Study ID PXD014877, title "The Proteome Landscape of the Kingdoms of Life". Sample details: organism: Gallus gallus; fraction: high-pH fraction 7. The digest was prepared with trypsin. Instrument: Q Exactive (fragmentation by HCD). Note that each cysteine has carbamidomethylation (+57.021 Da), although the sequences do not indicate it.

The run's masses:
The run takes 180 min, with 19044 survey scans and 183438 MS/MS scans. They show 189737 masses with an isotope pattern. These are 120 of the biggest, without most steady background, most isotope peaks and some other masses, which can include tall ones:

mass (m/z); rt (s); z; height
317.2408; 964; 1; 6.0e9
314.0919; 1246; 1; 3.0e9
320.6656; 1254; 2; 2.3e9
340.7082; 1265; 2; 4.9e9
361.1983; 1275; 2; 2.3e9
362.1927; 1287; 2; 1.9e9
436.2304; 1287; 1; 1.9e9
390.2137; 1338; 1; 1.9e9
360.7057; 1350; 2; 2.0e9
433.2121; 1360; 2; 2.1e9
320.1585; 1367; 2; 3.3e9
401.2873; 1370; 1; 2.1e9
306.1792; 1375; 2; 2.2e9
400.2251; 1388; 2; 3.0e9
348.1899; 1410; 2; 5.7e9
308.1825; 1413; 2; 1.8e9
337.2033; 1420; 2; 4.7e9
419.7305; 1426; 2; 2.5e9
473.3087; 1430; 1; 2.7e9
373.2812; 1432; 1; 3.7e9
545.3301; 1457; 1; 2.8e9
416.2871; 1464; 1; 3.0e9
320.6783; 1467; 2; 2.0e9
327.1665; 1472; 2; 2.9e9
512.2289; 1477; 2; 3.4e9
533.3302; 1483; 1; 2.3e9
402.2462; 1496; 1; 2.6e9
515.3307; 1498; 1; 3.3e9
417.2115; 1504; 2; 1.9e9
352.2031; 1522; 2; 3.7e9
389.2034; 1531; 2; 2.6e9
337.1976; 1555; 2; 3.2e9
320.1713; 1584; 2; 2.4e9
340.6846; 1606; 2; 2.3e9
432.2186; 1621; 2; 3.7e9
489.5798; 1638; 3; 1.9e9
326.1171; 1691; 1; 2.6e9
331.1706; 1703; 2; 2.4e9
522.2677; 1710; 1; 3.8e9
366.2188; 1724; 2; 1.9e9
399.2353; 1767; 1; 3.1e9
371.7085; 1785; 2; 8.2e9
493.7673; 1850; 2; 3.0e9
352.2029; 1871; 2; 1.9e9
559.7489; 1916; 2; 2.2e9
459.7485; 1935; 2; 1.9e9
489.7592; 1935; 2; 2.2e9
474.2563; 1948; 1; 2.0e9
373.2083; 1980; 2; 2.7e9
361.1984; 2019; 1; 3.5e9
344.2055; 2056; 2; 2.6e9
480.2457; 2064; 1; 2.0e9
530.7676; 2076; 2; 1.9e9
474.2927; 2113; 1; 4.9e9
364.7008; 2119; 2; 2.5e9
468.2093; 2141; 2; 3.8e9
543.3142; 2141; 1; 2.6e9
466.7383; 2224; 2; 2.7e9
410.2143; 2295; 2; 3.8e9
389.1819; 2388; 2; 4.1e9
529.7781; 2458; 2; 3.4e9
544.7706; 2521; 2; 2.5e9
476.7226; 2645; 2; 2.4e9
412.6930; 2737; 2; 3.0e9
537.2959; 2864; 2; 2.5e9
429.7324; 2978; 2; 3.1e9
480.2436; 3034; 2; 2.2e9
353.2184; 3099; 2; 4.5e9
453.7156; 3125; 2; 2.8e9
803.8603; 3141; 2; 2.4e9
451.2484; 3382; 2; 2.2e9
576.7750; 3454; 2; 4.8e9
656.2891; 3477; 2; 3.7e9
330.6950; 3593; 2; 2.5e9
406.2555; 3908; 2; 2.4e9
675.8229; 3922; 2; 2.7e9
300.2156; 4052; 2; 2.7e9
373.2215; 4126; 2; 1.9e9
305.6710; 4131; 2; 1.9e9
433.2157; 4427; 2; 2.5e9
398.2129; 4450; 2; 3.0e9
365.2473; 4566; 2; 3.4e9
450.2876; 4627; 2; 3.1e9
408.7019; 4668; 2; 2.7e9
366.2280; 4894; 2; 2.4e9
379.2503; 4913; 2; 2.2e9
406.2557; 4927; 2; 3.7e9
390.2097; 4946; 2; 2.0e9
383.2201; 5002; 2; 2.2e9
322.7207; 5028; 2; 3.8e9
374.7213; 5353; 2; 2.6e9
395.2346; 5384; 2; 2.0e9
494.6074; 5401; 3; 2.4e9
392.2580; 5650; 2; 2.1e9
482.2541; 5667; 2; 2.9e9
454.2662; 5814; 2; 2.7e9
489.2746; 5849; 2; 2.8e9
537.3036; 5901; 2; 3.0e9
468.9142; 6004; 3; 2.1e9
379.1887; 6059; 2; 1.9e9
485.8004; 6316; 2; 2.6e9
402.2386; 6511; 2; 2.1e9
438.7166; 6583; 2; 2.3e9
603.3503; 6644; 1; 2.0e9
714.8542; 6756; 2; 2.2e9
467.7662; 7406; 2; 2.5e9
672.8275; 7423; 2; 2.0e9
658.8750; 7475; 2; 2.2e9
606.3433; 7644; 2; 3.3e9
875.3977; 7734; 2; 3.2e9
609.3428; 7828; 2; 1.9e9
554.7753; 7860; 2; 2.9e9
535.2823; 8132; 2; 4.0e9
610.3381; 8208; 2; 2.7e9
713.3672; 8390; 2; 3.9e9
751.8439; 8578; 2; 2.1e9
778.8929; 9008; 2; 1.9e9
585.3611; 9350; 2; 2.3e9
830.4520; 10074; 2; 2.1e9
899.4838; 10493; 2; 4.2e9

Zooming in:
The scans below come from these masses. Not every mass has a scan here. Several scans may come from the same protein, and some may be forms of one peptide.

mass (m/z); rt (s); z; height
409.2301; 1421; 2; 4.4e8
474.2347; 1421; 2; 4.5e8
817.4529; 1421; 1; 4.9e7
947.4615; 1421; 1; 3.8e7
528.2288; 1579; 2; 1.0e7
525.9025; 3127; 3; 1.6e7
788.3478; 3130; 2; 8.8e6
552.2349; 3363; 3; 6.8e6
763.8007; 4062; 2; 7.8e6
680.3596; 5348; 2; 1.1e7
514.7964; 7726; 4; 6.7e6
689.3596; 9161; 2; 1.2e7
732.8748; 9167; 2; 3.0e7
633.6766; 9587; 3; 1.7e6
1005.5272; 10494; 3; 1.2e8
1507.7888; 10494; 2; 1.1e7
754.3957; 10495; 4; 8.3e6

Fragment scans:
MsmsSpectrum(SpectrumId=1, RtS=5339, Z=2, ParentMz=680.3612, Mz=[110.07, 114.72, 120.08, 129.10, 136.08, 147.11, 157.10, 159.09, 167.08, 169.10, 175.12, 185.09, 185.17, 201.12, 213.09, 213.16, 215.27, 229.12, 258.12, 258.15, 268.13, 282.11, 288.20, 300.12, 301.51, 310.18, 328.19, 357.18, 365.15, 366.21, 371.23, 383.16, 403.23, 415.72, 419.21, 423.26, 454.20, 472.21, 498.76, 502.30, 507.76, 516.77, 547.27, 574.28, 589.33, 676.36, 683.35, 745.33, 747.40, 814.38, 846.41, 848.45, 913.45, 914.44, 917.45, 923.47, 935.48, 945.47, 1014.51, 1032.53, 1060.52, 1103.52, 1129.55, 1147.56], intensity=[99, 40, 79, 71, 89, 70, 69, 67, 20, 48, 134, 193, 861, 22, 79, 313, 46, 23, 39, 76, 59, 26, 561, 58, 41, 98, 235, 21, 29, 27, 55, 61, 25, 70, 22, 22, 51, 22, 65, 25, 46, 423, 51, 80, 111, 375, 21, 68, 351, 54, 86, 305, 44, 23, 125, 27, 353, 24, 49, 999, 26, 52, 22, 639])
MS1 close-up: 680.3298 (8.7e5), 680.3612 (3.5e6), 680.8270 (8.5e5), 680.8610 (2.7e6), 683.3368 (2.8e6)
Ions assigned:
m/z 175.12: y(1)
m/z 288.20: y(2)
m/z 403.23: y(3)
m/z 502.30: y(4)
m/z 589.33: y(5)
m/z 676.36: y(6)
m/z 747.40: y(7)
m/z 848.45: y(8)
m/z 935.48: y(9)
m/z 1032.53: y(10)
m/z 516.77: y(10)++
m/z 1147.56: y(11)
m/z 574.28: y(11)++
m/z 213.16: b(2)
m/z 328.19: b(3)
m/z 415.72: y(8)-H2O++
m/z 1014.51: y(10)-H2O
m/z 507.76: y(10)-H2O++
m/z 1129.55: y(11)-H2O
m/z 310.18: b(3)-H2O
m/z 185.17: a(2)
m/z 157.10: int. PS-CO
m/z 167.08: int. PS-H2O
m/z 185.09: int. PS
m/z 201.12: int. ID-CO
m/z 213.09: int. DP
m/z 229.12: int. ID
m/z 282.11: int. DPS-H2O
m/z 300.12: int. DPS
m/z 357.18: int. PSTA
What it could be:
#1 VIDPSTASSVDLR [0.99]

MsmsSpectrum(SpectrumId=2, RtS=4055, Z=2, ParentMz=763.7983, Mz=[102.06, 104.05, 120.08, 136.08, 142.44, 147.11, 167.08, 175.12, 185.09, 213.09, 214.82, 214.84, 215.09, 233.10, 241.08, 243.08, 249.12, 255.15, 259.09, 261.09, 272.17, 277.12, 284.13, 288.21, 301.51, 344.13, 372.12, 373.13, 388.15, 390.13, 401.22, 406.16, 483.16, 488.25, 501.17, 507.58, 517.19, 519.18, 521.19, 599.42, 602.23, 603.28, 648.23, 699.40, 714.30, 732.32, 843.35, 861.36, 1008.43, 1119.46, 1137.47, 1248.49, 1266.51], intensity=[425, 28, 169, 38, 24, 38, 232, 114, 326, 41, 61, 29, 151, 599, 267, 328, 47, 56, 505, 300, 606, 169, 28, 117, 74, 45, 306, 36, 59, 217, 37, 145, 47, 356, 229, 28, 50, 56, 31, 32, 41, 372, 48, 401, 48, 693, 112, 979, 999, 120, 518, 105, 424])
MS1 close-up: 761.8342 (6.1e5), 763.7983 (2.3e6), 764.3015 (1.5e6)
Ions assigned:
m/z 175.12: y(1)
m/z 272.17: y(2)
m/z 401.22: y(3)
m/z 488.25: y(4)
m/z 603.28: y(5)
m/z 732.32: y(6)
m/z 861.36: y(7)
m/z 1008.43: y(8)
m/z 1137.47: y(9)
m/z 1266.51: y(10)
m/z 261.09: b(2)
m/z 390.13: b(3)
m/z 519.18: b(4)
m/z 255.15: y(2)-NH3
m/z 714.30: y(6)-H2O
m/z 843.35: y(7)-H2O
m/z 1119.46: y(9)-H2O
m/z 1248.49: y(10)-H2O
m/z 243.08: b(2)-H2O
m/z 372.12: b(3)-H2O
m/z 501.17: b(4)-H2O
m/z 648.23: b(5)-H2O
m/z 102.06: a(1)
m/z 233.10: a(2)
m/z 241.08: int. EE-H2O
m/z 249.12: int. EF-CO
m/z 259.09: int. EE
m/z 277.12: int. EF
m/z 388.15: int. EEF-H2O
m/z 406.16: int. EEF
m/z 521.19: int. FEED
m/z 104.05: imm. M
m/z 120.08: imm. F
What it could be:
#1 EMEEFEEDSEPR [0.99]

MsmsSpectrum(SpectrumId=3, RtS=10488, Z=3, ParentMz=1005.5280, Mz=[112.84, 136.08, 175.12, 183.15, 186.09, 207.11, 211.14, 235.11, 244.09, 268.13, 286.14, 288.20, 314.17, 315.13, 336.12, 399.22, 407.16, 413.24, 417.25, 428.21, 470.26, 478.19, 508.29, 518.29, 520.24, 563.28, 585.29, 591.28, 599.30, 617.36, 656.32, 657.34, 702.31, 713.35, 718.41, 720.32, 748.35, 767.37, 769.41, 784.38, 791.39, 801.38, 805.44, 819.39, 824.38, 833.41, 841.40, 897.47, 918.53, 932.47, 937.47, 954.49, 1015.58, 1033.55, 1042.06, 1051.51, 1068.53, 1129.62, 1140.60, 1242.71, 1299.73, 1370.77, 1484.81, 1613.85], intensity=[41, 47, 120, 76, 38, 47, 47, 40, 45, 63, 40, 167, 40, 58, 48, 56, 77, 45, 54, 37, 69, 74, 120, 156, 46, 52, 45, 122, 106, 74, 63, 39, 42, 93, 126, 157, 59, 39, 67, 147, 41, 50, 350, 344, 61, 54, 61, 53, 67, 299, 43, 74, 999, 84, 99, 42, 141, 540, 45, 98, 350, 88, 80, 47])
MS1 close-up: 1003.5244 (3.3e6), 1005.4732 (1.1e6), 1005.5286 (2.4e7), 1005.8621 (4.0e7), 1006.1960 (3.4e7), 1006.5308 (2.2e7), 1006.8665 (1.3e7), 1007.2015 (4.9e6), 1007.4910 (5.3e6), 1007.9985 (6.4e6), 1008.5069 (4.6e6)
Ions assigned:
m/z 175.12: y(1)
m/z 288.20: y(2)
m/z 417.25: y(3)
m/z 518.29: y(4)
m/z 617.36: y(5)
m/z 718.41: y(6)
m/z 805.44: y(7)
m/z 918.53: y(8)
m/z 1015.58: y(9)
m/z 508.29: y(9)++
m/z 1129.62: y(10)
m/z 1242.71: y(11)
m/z 1299.73: y(12)
m/z 1370.77: y(13)
m/z 1484.81: y(14)
m/z 1613.85: y(15)
m/z 1042.06: y(20)++
m/z 235.11: b(2)
m/z 407.16: b(4)
m/z 478.19: b(5)
m/z 591.28: b(6)
m/z 720.32: b(7)
m/z 819.39: b(8)
m/z 932.47: b(9)
m/z 1033.55: y(20)-NH3++
m/z 702.31: b(7)-H2O
m/z 801.38: b(8)-H2O
m/z 207.11: a(2)
m/z 563.28: a(6)
m/z 183.15: int. IP-CO
m/z 186.09: int. NA
m/z 211.14: int. IP
m/z 244.09: int. EN
m/z 268.13: int. PST-H2O
m/z 286.14: int. PST
m/z 314.17: int. ALE
m/z 315.13: int. AEN
m/z 336.12: int. YGD
m/z 399.22: int. IPST
m/z 413.24: int. ALEV
m/z 428.21: int. LAEN
m/z 470.26: int. PSTLA
m/z 599.30: int. PSTLAE
m/z 136.08: imm. Y
What it could be:
#1 AYGDALEVIPSTLAENAGLNPISTVTELR [0.99]

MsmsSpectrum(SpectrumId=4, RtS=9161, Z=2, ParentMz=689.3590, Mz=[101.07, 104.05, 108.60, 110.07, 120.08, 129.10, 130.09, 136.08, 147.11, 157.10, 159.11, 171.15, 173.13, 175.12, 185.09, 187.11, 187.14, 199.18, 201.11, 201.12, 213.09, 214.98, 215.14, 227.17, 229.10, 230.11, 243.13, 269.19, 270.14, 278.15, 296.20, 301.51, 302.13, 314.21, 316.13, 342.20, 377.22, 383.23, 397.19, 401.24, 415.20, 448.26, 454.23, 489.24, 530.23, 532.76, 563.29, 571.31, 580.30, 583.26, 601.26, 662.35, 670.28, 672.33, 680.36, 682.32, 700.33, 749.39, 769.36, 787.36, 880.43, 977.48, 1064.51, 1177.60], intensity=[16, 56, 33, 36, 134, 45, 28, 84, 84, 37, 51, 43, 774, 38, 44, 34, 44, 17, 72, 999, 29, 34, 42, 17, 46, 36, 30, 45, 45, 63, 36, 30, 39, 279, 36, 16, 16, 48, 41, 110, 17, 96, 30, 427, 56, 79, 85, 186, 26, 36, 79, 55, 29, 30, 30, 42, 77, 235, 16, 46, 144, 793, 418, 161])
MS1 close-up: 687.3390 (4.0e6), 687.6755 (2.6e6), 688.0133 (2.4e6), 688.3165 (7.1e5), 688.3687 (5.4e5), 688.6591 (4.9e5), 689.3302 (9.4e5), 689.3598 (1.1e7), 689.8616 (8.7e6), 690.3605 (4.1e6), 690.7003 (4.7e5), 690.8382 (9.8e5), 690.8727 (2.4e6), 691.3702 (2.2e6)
Ions assigned:
m/z 147.11: y(1)
m/z 278.15: y(2)
m/z 377.22: y(3)
m/z 448.26: y(4)
m/z 563.29: y(5)
m/z 662.35: y(6)
m/z 749.39: y(7)
m/z 880.43: y(8)
m/z 977.48: y(9)
m/z 489.24: y(9)++
m/z 1064.51: y(10)
m/z 532.76: y(10)++
m/z 1177.60: y(11)
m/z 201.12: b(2)
m/z 314.21: b(3)
m/z 401.24: b(4)
m/z 129.10: y(1)-H2O
m/z 130.09: y(1)-NH3
m/z 580.30: y(11)-H2O++
m/z 296.20: b(3)-H2O
m/z 383.23: b(4)-H2O
m/z 173.13: a(2)
m/z 680.36: parent-H2O++
m/z 157.10: int. SP-CO
m/z 159.11: int. SV-CO
m/z 185.09: int. SP
m/z 187.11: int. SV
m/z 199.18: int. LL-CO
m/z 201.11: int. PM-CO
m/z 227.17: int. LL
m/z 229.10: int. PM
m/z 302.13: int. SVD
m/z 316.13: int. SPM
m/z 415.20: int. PMSV
m/z 530.23: int. PMSVD
m/z 601.26: int. PMSVDA
m/z 104.05: imm. M
What it could be:
#1 SLLSPMSVDAVMK [0.99]

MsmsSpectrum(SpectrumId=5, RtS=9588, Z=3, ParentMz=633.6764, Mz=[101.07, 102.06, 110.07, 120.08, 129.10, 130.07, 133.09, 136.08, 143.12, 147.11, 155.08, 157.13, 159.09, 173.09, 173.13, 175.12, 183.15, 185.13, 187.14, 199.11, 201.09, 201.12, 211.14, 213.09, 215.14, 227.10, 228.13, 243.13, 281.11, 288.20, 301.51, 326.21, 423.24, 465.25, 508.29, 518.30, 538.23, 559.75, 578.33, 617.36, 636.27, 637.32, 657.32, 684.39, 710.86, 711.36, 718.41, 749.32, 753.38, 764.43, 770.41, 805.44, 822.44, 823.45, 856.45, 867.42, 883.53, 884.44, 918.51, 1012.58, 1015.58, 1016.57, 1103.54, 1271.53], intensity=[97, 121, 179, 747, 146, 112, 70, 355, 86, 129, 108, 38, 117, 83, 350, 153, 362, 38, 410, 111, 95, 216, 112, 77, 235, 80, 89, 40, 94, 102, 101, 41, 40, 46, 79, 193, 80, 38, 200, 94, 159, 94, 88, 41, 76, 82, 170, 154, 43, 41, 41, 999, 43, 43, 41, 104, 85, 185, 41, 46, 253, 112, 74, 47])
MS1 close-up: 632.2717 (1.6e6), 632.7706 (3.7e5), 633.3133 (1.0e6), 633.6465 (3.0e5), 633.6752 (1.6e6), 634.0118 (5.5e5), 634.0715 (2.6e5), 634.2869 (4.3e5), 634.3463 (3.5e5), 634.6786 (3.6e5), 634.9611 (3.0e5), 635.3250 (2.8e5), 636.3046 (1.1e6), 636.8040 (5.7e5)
Relative to scan 3, this peptide measures about 1115.55 Da lighter. Shared peaks include scan 3's y(1), y(2), y(4), y(5), y(6), y(7), y(9) and y(9)++.
Ions assigned:
m/z 175.12: y(1)
m/z 288.20: y(2)
m/z 518.30: y(4)
m/z 617.36: y(5)
m/z 718.41: y(6)
m/z 805.44: y(7)
m/z 1015.58: y(9)
m/z 508.29: y(9)++
m/z 215.14: b(2)
m/z 657.32: b(7)
m/z 770.41: b(8)
m/z 753.38: b(8)-NH3
m/z 867.42: b(9)-NH3
m/z 187.14: a(2)
m/z 102.06: imm. E
What it could be:
#1 TLAENAGLNPISTVTELR [0.99]

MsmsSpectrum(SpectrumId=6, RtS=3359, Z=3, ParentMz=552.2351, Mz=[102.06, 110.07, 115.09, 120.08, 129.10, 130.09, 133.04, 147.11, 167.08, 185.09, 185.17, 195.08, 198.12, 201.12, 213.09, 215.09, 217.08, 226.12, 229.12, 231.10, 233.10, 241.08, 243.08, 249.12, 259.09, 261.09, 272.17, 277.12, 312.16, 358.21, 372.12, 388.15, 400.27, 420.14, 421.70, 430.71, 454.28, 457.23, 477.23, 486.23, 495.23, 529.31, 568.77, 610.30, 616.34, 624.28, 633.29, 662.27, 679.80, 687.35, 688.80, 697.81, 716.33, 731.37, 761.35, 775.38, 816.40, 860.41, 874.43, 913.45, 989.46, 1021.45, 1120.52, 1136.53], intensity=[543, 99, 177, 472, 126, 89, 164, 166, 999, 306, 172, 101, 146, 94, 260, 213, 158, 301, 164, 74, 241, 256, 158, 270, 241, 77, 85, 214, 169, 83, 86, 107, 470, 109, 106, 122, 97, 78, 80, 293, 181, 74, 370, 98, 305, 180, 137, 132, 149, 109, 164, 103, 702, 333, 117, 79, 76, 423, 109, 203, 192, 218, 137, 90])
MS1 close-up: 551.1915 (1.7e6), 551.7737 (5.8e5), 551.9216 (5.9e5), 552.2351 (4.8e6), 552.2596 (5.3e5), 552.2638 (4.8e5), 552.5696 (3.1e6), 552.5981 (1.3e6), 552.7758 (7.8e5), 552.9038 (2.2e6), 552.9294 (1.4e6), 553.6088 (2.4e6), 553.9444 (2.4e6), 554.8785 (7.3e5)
Against scan 2, the neutral mass is about 128.10 Da heavier. Shared peaks include that scan's b(2). Shifted by that mass: that scan's y(2) to 400.27 (y(3) here), y(3) to 529.31 (y(4) here), y(4) to 616.34 (y(5) here), y(5) to 731.37 (y(6) here), y(6) to 860.41 (y(7) here).
Ions assigned:
m/z 147.11: y(1)
m/z 400.27: y(3)
m/z 529.31: y(4)
m/z 616.34: y(5)
m/z 731.37: y(6)
m/z 860.41: y(7)
m/z 430.71: y(7)++
m/z 989.46: y(8)
m/z 495.23: y(8)++
m/z 1136.53: y(9)
m/z 568.77: y(9)++
m/z 633.29: y(10)++
m/z 697.81: y(11)++
m/z 261.09: b(2)
m/z 129.10: y(1)-H2O
m/z 130.09: y(1)-NH3
m/z 421.70: y(7)-H2O++
m/z 486.23: y(8)-H2O++
m/z 624.28: y(10)-H2O++
m/z 688.80: y(11)-H2O++
m/z 243.08: b(2)-H2O
m/z 102.06: a(1)
m/z 233.10: a(2)
m/z 217.08: int. SE
m/z 249.12: int. EF-CO
m/z 277.12: int. EF
m/z 120.08: imm. F
What it could be:
#1 EMEEFEEDSEPRK [0.99]

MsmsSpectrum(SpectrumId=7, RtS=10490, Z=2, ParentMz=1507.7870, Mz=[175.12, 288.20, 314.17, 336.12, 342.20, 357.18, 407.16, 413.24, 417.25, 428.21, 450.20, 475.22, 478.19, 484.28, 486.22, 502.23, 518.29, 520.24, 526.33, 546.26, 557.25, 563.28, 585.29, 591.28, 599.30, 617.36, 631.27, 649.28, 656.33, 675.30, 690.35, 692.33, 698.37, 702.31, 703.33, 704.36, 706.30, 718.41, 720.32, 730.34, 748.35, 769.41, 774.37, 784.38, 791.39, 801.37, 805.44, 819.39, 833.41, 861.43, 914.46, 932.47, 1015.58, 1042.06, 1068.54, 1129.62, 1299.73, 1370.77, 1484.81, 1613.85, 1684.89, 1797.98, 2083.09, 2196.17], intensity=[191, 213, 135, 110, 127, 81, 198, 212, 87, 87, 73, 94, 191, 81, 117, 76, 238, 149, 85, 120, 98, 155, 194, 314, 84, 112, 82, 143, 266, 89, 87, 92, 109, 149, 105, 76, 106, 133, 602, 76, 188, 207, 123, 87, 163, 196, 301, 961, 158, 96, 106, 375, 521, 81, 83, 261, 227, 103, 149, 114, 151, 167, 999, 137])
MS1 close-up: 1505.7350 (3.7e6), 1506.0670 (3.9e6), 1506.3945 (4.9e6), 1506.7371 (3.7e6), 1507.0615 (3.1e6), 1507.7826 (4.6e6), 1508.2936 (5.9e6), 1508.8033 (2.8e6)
The same neutral mass as scan 3, at another charge and at about the same time. Shared peaks include scan 3's y(7), y(9), y(10), y(12), y(13), y(14), y(15) and y(20)++.
Ions assigned:
m/z 175.12: y(1)
m/z 288.20: y(2)
m/z 417.25: y(3)
m/z 518.29: y(4)
m/z 617.36: y(5)
m/z 718.41: y(6)
m/z 805.44: y(7)
m/z 1015.58: y(9)
m/z 1129.62: y(10)
m/z 1299.73: y(12)
m/z 1370.77: y(13)
m/z 1484.81: y(14)
m/z 1613.85: y(15)
m/z 1684.89: y(16)
m/z 1797.98: y(17)
m/z 1042.06: y(20)++
m/z 407.16: b(4)
m/z 478.19: b(5)
m/z 591.28: b(6)
m/z 720.32: b(7)
m/z 819.39: b(8)
m/z 932.47: b(9)
m/z 702.31: b(7)-H2O
m/z 801.37: b(8)-H2O
m/z 914.46: b(9)-H2O
m/z 450.20: a(5)
m/z 563.28: a(6)
m/z 692.33: a(7)
m/z 791.39: a(8)
m/z 314.17: int. ALE
m/z 336.12: int. YGD
m/z 342.20: int. LEV
m/z 357.18: int. GDAL
m/z 413.24: int. ALEV
m/z 428.21: int. LAEN
m/z 599.30: int. PSTLAE
What it could be:
#1 AYGDALEVIPSTLAENAGLNPISTVTELR [0.99]

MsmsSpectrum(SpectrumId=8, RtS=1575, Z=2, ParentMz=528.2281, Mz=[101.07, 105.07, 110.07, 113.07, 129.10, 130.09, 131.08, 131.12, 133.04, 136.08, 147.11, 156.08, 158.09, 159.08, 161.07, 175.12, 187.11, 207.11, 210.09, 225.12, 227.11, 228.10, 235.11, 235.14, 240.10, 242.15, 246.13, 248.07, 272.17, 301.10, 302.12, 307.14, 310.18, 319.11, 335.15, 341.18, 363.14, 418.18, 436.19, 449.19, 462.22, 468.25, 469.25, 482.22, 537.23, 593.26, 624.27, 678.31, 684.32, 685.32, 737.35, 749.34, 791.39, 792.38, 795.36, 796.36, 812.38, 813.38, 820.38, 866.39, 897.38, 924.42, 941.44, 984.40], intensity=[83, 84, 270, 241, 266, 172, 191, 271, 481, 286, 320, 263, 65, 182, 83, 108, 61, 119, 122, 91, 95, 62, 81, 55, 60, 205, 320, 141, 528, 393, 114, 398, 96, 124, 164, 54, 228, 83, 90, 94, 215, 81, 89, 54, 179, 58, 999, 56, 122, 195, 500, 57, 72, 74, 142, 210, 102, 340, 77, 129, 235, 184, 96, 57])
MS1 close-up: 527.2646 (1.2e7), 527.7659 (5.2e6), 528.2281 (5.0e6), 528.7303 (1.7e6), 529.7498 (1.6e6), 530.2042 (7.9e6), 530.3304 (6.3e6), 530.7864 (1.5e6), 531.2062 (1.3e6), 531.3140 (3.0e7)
Ions assigned:
m/z 147.11: y(1)
m/z 307.14: y(2)
m/z 436.19: y(3)
m/z 537.23: y(4)
m/z 624.27: y(5)
m/z 737.35: y(6)
m/z 897.38: y(7)
m/z 449.19: y(7)++
m/z 984.40: y(8)
m/z 159.08: b(2)
m/z 319.11: b(3)
m/z 129.10: y(1)-H2O
m/z 130.09: y(1)-NH3
m/z 418.18: y(3)-H2O
m/z 301.10: b(3)-H2O
m/z 131.08: a(2)
m/z 133.04: imm. C(cam)
What it could be:
#1 ASCISTECK [0.99]

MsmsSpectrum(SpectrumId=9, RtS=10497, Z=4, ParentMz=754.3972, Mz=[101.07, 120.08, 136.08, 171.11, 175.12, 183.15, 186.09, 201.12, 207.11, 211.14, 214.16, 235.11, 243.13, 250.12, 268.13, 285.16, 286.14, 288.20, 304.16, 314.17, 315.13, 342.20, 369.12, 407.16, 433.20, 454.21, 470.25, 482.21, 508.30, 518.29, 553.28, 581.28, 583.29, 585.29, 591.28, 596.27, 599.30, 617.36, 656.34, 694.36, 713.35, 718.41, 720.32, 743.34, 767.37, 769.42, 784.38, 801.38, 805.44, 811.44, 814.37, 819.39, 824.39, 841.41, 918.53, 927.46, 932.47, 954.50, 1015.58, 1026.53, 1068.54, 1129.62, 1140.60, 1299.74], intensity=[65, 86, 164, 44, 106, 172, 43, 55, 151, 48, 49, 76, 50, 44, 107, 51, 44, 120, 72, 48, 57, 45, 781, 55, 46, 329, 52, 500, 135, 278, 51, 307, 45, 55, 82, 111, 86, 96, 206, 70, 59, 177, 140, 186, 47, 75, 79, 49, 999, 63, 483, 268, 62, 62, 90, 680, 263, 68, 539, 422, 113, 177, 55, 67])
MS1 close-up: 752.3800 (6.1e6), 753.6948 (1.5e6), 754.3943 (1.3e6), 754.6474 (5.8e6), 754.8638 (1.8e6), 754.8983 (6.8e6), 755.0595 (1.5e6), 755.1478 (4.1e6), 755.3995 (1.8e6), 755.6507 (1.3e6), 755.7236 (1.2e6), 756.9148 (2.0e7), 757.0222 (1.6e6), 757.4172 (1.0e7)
Same neutral mass as scan 7, at another charge and at about the same time. Recurring here: scan 7's y(2), y(4), y(5), y(6), y(7), y(9), y(10) and y(12).
Ions assigned:
m/z 175.12: y(1)
m/z 288.20: y(2)
m/z 518.29: y(4)
m/z 617.36: y(5)
m/z 718.41: y(6)
m/z 805.44: y(7)
m/z 918.53: y(8)
m/z 1015.58: y(9)
m/z 508.30: y(9)++
m/z 1129.62: y(10)
m/z 1299.74: y(12)
m/z 235.11: b(2)
m/z 407.16: b(4)
m/z 591.28: b(6)
m/z 720.32: b(7)
m/z 819.39: b(8)
m/z 932.47: b(9)
m/z 801.38: b(8)-H2O
m/z 207.11: a(2)
m/z 268.13: int. PST-H2O
m/z 285.16: int. GLN
m/z 286.14: int. PST
m/z 314.17: int. ALE
m/z 315.13: int. AEN
m/z 342.20: int. LEV
m/z 136.08: imm. Y
What it could be:
#1 AYGDALEVIPSTLAENAGLNPISTVTELR [0.99]

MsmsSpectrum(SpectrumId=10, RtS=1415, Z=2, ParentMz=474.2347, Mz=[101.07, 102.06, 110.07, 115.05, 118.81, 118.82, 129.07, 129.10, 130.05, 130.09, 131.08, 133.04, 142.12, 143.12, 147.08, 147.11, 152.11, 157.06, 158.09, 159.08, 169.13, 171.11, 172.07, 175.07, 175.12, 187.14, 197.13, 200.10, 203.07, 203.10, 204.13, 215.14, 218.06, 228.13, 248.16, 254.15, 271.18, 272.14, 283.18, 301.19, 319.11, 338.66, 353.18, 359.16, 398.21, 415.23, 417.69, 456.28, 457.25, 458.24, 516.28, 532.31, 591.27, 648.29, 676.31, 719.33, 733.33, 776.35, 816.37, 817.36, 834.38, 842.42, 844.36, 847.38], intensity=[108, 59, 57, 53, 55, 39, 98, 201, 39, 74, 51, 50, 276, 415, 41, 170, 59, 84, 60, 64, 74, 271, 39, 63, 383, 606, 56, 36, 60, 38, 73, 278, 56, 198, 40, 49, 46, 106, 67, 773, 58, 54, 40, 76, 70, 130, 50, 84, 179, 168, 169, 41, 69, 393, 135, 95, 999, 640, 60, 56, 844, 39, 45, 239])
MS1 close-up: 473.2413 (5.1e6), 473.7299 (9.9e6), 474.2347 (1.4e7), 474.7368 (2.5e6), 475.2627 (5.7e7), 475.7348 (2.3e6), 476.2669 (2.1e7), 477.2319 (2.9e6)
Ions assigned:
m/z 147.11: y(1)
m/z 204.13: y(2)
m/z 301.19: y(3)
m/z 415.23: y(4)
m/z 516.28: y(5)
m/z 676.31: y(6)
m/z 338.66: y(6)++
m/z 733.33: y(7)
m/z 834.38: y(8)
m/z 417.69: y(8)++
m/z 215.14: b(2)
m/z 129.10: y(1)-H2O
m/z 130.09: y(1)-NH3
m/z 283.18: y(3)-H2O
m/z 398.21: y(4)-NH3
m/z 816.37: y(8)-H2O
m/z 197.13: b(2)-H2O
m/z 254.15: b(3)-H2O
m/z 187.14: a(2)
m/z 131.08: int. TG-CO
m/z 159.08: int. TG
m/z 218.06: int. GC
m/z 319.11: int. TGC
m/z 133.04: imm. C(cam)
What it could be:
#1 ITGCTNPGK [0.99]

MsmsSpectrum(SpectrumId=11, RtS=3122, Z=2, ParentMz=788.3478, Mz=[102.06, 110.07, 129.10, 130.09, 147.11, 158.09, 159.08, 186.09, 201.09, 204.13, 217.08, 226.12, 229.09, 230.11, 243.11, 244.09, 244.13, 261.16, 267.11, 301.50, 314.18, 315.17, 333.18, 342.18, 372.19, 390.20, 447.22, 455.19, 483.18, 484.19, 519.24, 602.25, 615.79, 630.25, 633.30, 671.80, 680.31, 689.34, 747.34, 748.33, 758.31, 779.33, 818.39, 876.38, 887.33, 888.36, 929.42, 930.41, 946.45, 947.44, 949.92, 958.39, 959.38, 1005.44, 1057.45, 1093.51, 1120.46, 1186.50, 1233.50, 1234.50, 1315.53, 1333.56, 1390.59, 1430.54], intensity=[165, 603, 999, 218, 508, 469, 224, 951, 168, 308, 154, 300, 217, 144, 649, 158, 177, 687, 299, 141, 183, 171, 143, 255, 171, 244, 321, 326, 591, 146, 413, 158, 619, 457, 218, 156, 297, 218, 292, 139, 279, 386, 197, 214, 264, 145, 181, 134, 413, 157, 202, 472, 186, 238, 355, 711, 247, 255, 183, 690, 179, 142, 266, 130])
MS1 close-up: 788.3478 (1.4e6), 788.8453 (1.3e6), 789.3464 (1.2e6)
Ions assigned:
m/z 147.11: y(1)
m/z 261.16: y(2)
m/z 390.20: y(3)
m/z 519.24: y(4)
m/z 689.34: y(6)
m/z 818.39: y(7)
m/z 946.45: y(8)
m/z 1093.51: y(9)
m/z 615.79: y(10)++
m/z 680.31: y(11)++
m/z 217.08: b(2)
m/z 483.18: b(4)
m/z 630.25: b(5)
m/z 758.31: b(6)
m/z 958.39: b(8)
m/z 1057.45: b(9)
m/z 1186.50: b(10)
m/z 1315.53: b(11)
m/z 129.10: y(1)-H2O
m/z 130.09: y(1)-NH3
m/z 244.13: y(2)-NH3
m/z 372.19: y(3)-H2O
m/z 929.42: y(8)-NH3
m/z 671.80: y(11)-NH3++
m/z 455.19: a(4)
m/z 602.25: a(5)
m/z 201.09: int. EA
m/z 244.09: int. EN
m/z 267.11: int. EH
m/z 102.06: imm. E
m/z 110.07: imm. H
What it could be:
#1 TDEHFQEAVEENK [0.99]

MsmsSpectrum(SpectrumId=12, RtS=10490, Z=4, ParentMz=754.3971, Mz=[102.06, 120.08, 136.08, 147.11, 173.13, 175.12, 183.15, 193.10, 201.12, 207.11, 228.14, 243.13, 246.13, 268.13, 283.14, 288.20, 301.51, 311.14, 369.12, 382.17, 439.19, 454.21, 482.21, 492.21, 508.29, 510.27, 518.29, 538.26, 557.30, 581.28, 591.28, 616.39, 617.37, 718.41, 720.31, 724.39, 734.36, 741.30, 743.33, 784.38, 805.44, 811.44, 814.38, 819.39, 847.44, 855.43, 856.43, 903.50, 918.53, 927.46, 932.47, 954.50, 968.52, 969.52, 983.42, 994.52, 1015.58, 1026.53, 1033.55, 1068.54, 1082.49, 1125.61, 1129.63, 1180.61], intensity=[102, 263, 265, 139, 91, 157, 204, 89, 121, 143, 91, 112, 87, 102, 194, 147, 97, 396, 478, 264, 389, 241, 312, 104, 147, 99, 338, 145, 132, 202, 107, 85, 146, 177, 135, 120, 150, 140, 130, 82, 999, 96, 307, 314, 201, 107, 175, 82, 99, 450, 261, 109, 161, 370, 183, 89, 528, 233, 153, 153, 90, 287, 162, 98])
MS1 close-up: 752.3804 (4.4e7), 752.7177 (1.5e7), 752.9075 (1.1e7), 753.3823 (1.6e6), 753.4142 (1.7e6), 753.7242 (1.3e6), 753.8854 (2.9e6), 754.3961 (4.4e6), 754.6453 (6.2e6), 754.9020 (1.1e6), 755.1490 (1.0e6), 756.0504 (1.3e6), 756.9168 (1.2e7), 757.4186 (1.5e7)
The same neutral mass as scan 7, at another charge and at about the same time. The peaks in common include that scan's b(9), y(1), y(2), y(4), y(6), y(7), y(9) and y(10).
Ions assigned:
m/z 175.12: y(1)
m/z 288.20: y(2)
m/z 518.29: y(4)
m/z 718.41: y(6)
m/z 805.44: y(7)
m/z 918.53: y(8)
m/z 1015.58: y(9)
m/z 508.29: y(9)++
m/z 1129.63: y(10)
m/z 591.28: b(6)
m/z 819.39: b(8)
m/z 932.47: b(9)
m/z 1033.55: y(20)-NH3++
m/z 207.11: a(2)
m/z 102.06: imm. E
m/z 136.08: imm. Y
What it could be:
#1 AYGDALEVIPSTLAENAGLNPISTVTELR [0.90]

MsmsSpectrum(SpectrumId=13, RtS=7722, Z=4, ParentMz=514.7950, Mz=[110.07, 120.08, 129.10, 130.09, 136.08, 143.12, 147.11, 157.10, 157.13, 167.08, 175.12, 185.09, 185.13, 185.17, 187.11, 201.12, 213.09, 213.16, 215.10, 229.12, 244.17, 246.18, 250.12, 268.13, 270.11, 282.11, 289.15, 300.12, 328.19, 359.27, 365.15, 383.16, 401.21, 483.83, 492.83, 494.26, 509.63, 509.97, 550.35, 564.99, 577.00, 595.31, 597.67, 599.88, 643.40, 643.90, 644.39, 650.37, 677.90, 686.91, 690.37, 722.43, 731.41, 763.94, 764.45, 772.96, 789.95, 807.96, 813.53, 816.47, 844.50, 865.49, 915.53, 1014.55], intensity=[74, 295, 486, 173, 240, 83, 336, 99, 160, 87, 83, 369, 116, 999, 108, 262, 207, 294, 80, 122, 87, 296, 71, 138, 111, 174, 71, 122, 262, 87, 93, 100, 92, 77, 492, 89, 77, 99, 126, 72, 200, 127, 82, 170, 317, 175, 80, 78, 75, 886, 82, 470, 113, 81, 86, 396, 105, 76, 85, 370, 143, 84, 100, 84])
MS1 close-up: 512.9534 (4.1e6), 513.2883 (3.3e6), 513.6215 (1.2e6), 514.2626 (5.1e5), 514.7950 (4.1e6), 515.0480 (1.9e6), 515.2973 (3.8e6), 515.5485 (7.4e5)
Ions assigned:
m/z 147.11: y(1)
m/z 246.18: y(2)
m/z 359.27: y(3)
m/z 492.83: y(8)++
m/z 550.35: y(9)++
m/z 599.88: y(10)++
m/z 643.40: y(11)++
m/z 686.91: y(12)++
m/z 722.43: y(13)++
m/z 772.96: y(14)++
m/z 816.47: y(15)++
m/z 577.00: y(16)+++
m/z 213.16: b(2)
m/z 328.19: b(3)
m/z 129.10: y(1)-H2O
m/z 130.09: y(1)-NH3
m/z 483.83: y(8)-H2O++
m/z 677.90: y(12)-H2O++
m/z 763.94: y(14)-H2O++
m/z 764.45: y(14)-NH3++
m/z 807.96: y(15)-NH3++
m/z 494.26: b(5)-H2O
m/z 595.31: b(6)-H2O
m/z 185.17: a(2)
m/z 157.10: int. PS-CO
m/z 167.08: int. PS-H2O
m/z 185.09: int. PS
m/z 187.11: int. SV
m/z 201.12: int. ID-CO
m/z 213.09: int. DP
m/z 215.10: int. VD
m/z 229.12: int. ID
m/z 282.11: int. DPS-H2O
m/z 300.12: int. DPS
What it could be:
#1 VIDPSTASSVDLRDIKIVK [0.99]

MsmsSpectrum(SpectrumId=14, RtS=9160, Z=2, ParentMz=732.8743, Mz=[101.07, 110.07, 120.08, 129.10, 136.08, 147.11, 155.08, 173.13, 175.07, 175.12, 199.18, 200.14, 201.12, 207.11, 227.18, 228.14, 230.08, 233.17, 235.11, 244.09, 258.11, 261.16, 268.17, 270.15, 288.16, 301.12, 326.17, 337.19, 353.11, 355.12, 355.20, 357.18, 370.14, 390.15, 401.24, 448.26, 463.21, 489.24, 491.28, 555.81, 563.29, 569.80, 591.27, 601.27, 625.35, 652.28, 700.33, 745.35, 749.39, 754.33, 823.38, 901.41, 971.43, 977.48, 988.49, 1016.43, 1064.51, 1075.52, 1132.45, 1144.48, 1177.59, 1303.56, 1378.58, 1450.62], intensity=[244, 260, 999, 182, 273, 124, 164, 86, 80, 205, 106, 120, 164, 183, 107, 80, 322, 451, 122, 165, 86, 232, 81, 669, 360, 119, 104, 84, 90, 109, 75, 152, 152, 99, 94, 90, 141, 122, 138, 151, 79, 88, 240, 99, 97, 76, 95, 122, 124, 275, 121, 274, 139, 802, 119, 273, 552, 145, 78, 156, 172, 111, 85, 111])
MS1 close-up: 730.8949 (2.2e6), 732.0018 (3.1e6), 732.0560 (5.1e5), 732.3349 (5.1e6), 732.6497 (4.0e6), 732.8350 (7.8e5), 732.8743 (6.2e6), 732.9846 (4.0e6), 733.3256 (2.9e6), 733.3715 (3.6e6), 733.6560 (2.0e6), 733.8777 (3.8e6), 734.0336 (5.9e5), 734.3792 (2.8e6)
Compared with scan 4, this peptide measures about 87.03 Da heavier. The peaks in common include that scan's y(1), y(4), y(5), y(7), y(9), y(9)++, y(10) and y(11). Moved by the same mass: that scan's b(2) to 288.16 (b(3) here), b(3) to 401.24 (b(4) here).
Ions assigned:
m/z 147.11: y(1)
m/z 448.26: y(4)
m/z 563.29: y(5)
m/z 749.39: y(7)
m/z 977.48: y(9)
m/z 489.24: y(9)++
m/z 1064.51: y(10)
m/z 1177.59: y(11)
m/z 175.07: b(2)
m/z 288.16: b(3)
m/z 401.24: b(4)
m/z 129.10: y(1)-H2O
m/z 270.15: b(3)-H2O
m/z 601.27: int. PMSVDA
What it could be:
#1 SSLLSPMSVDAVMK [0.99]

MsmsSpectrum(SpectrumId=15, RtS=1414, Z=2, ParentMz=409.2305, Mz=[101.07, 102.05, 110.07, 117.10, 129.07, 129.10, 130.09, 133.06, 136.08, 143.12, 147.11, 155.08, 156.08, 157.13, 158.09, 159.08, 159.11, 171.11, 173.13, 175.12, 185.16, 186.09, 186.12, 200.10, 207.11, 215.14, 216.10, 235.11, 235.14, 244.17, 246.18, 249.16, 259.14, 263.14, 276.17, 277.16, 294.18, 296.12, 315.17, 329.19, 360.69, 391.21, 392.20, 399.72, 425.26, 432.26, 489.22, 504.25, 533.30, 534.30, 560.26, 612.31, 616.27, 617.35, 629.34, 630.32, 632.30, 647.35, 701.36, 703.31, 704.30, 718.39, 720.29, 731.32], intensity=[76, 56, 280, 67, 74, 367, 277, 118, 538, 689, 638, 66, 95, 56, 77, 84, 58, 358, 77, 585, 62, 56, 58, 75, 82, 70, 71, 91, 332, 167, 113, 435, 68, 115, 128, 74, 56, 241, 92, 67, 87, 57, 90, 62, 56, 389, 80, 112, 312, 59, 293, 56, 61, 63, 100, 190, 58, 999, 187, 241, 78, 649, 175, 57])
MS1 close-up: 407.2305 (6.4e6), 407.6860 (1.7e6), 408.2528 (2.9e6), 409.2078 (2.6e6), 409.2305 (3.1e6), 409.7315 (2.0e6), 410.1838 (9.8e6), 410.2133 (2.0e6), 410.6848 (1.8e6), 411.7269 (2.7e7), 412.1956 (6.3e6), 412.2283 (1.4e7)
Ions assigned:
m/z 175.12: y(1)
m/z 276.17: y(2)
m/z 432.26: y(4)
m/z 533.30: y(5)
m/z 647.35: y(6)
m/z 718.39: y(7)
m/z 171.11: b(2)
m/z 158.09: y(1)-NH3
m/z 259.14: y(2)-NH3
m/z 629.34: y(6)-H2O
m/z 630.32: y(6)-NH3
m/z 315.17: y(6)-H2O++
m/z 701.36: y(7)-NH3
m/z 143.12: a(2)
m/z 159.08: int. TG
m/z 186.09: int. AN
m/z 216.10: int. NT
What it could be:
#1 VANTGVTR [0.98]

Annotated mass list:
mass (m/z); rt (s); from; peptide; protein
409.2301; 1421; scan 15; VANTGVTR; tcp-1 delta
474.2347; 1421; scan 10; ITGCTNPGK; tcp-1 delta
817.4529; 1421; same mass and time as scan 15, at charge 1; VANTGVTR; tcp-1 delta
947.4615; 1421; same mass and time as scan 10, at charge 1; ITGCTNPGK; tcp-1 delta
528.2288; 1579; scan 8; ASCISTECK; CDC42BPA
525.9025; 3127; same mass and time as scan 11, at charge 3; TDEHFQEAVEENK; SDF4
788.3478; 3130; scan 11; TDEHFQEAVEENK; SDF4
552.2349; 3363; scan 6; EMEEFEEDSEPRK; SDF4
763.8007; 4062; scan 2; EMEEFEEDSEPR; SDF4
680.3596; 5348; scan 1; VIDPSTASSVDLR; tcp-1 delta
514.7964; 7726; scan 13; VIDPSTASSVDLRDIKIVK; tcp-1 delta
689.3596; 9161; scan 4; SLLSPMSVDAVMK; tcp-1 delta
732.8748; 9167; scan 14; SSLLSPMSVDAVMK; tcp-1 delta
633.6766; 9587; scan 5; TLAENAGLNPISTVTELR; tcp-1 delta
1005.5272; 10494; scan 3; AYGDALEVIPSTLAENAGLNPISTVTELR; tcp-1 delta
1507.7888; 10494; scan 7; AYGDALEVIPSTLAENAGLNPISTVTELR; tcp-1 delta
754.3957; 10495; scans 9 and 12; AYGDALEVIPSTLAENAGLNPISTVTELR; tcp-1 delta

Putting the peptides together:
- Scans 1, 3, 4, 5, 7, 9, 10, 12, 13, 14 and 15: 8 peptides of T-complex protein 1 subunit delta (tcp-1 delta, Q9I8D6). These scans cover residues 177-209, 230-237, 373-381 and 450-478 of its 536 residues.
- Scans 2, 6 and 11: 3 peptides of 45 kDa calcium-binding protein (SDF4, Q5ZKE5). These scans cover residues 80-92 and 125-137 of its 356 residues.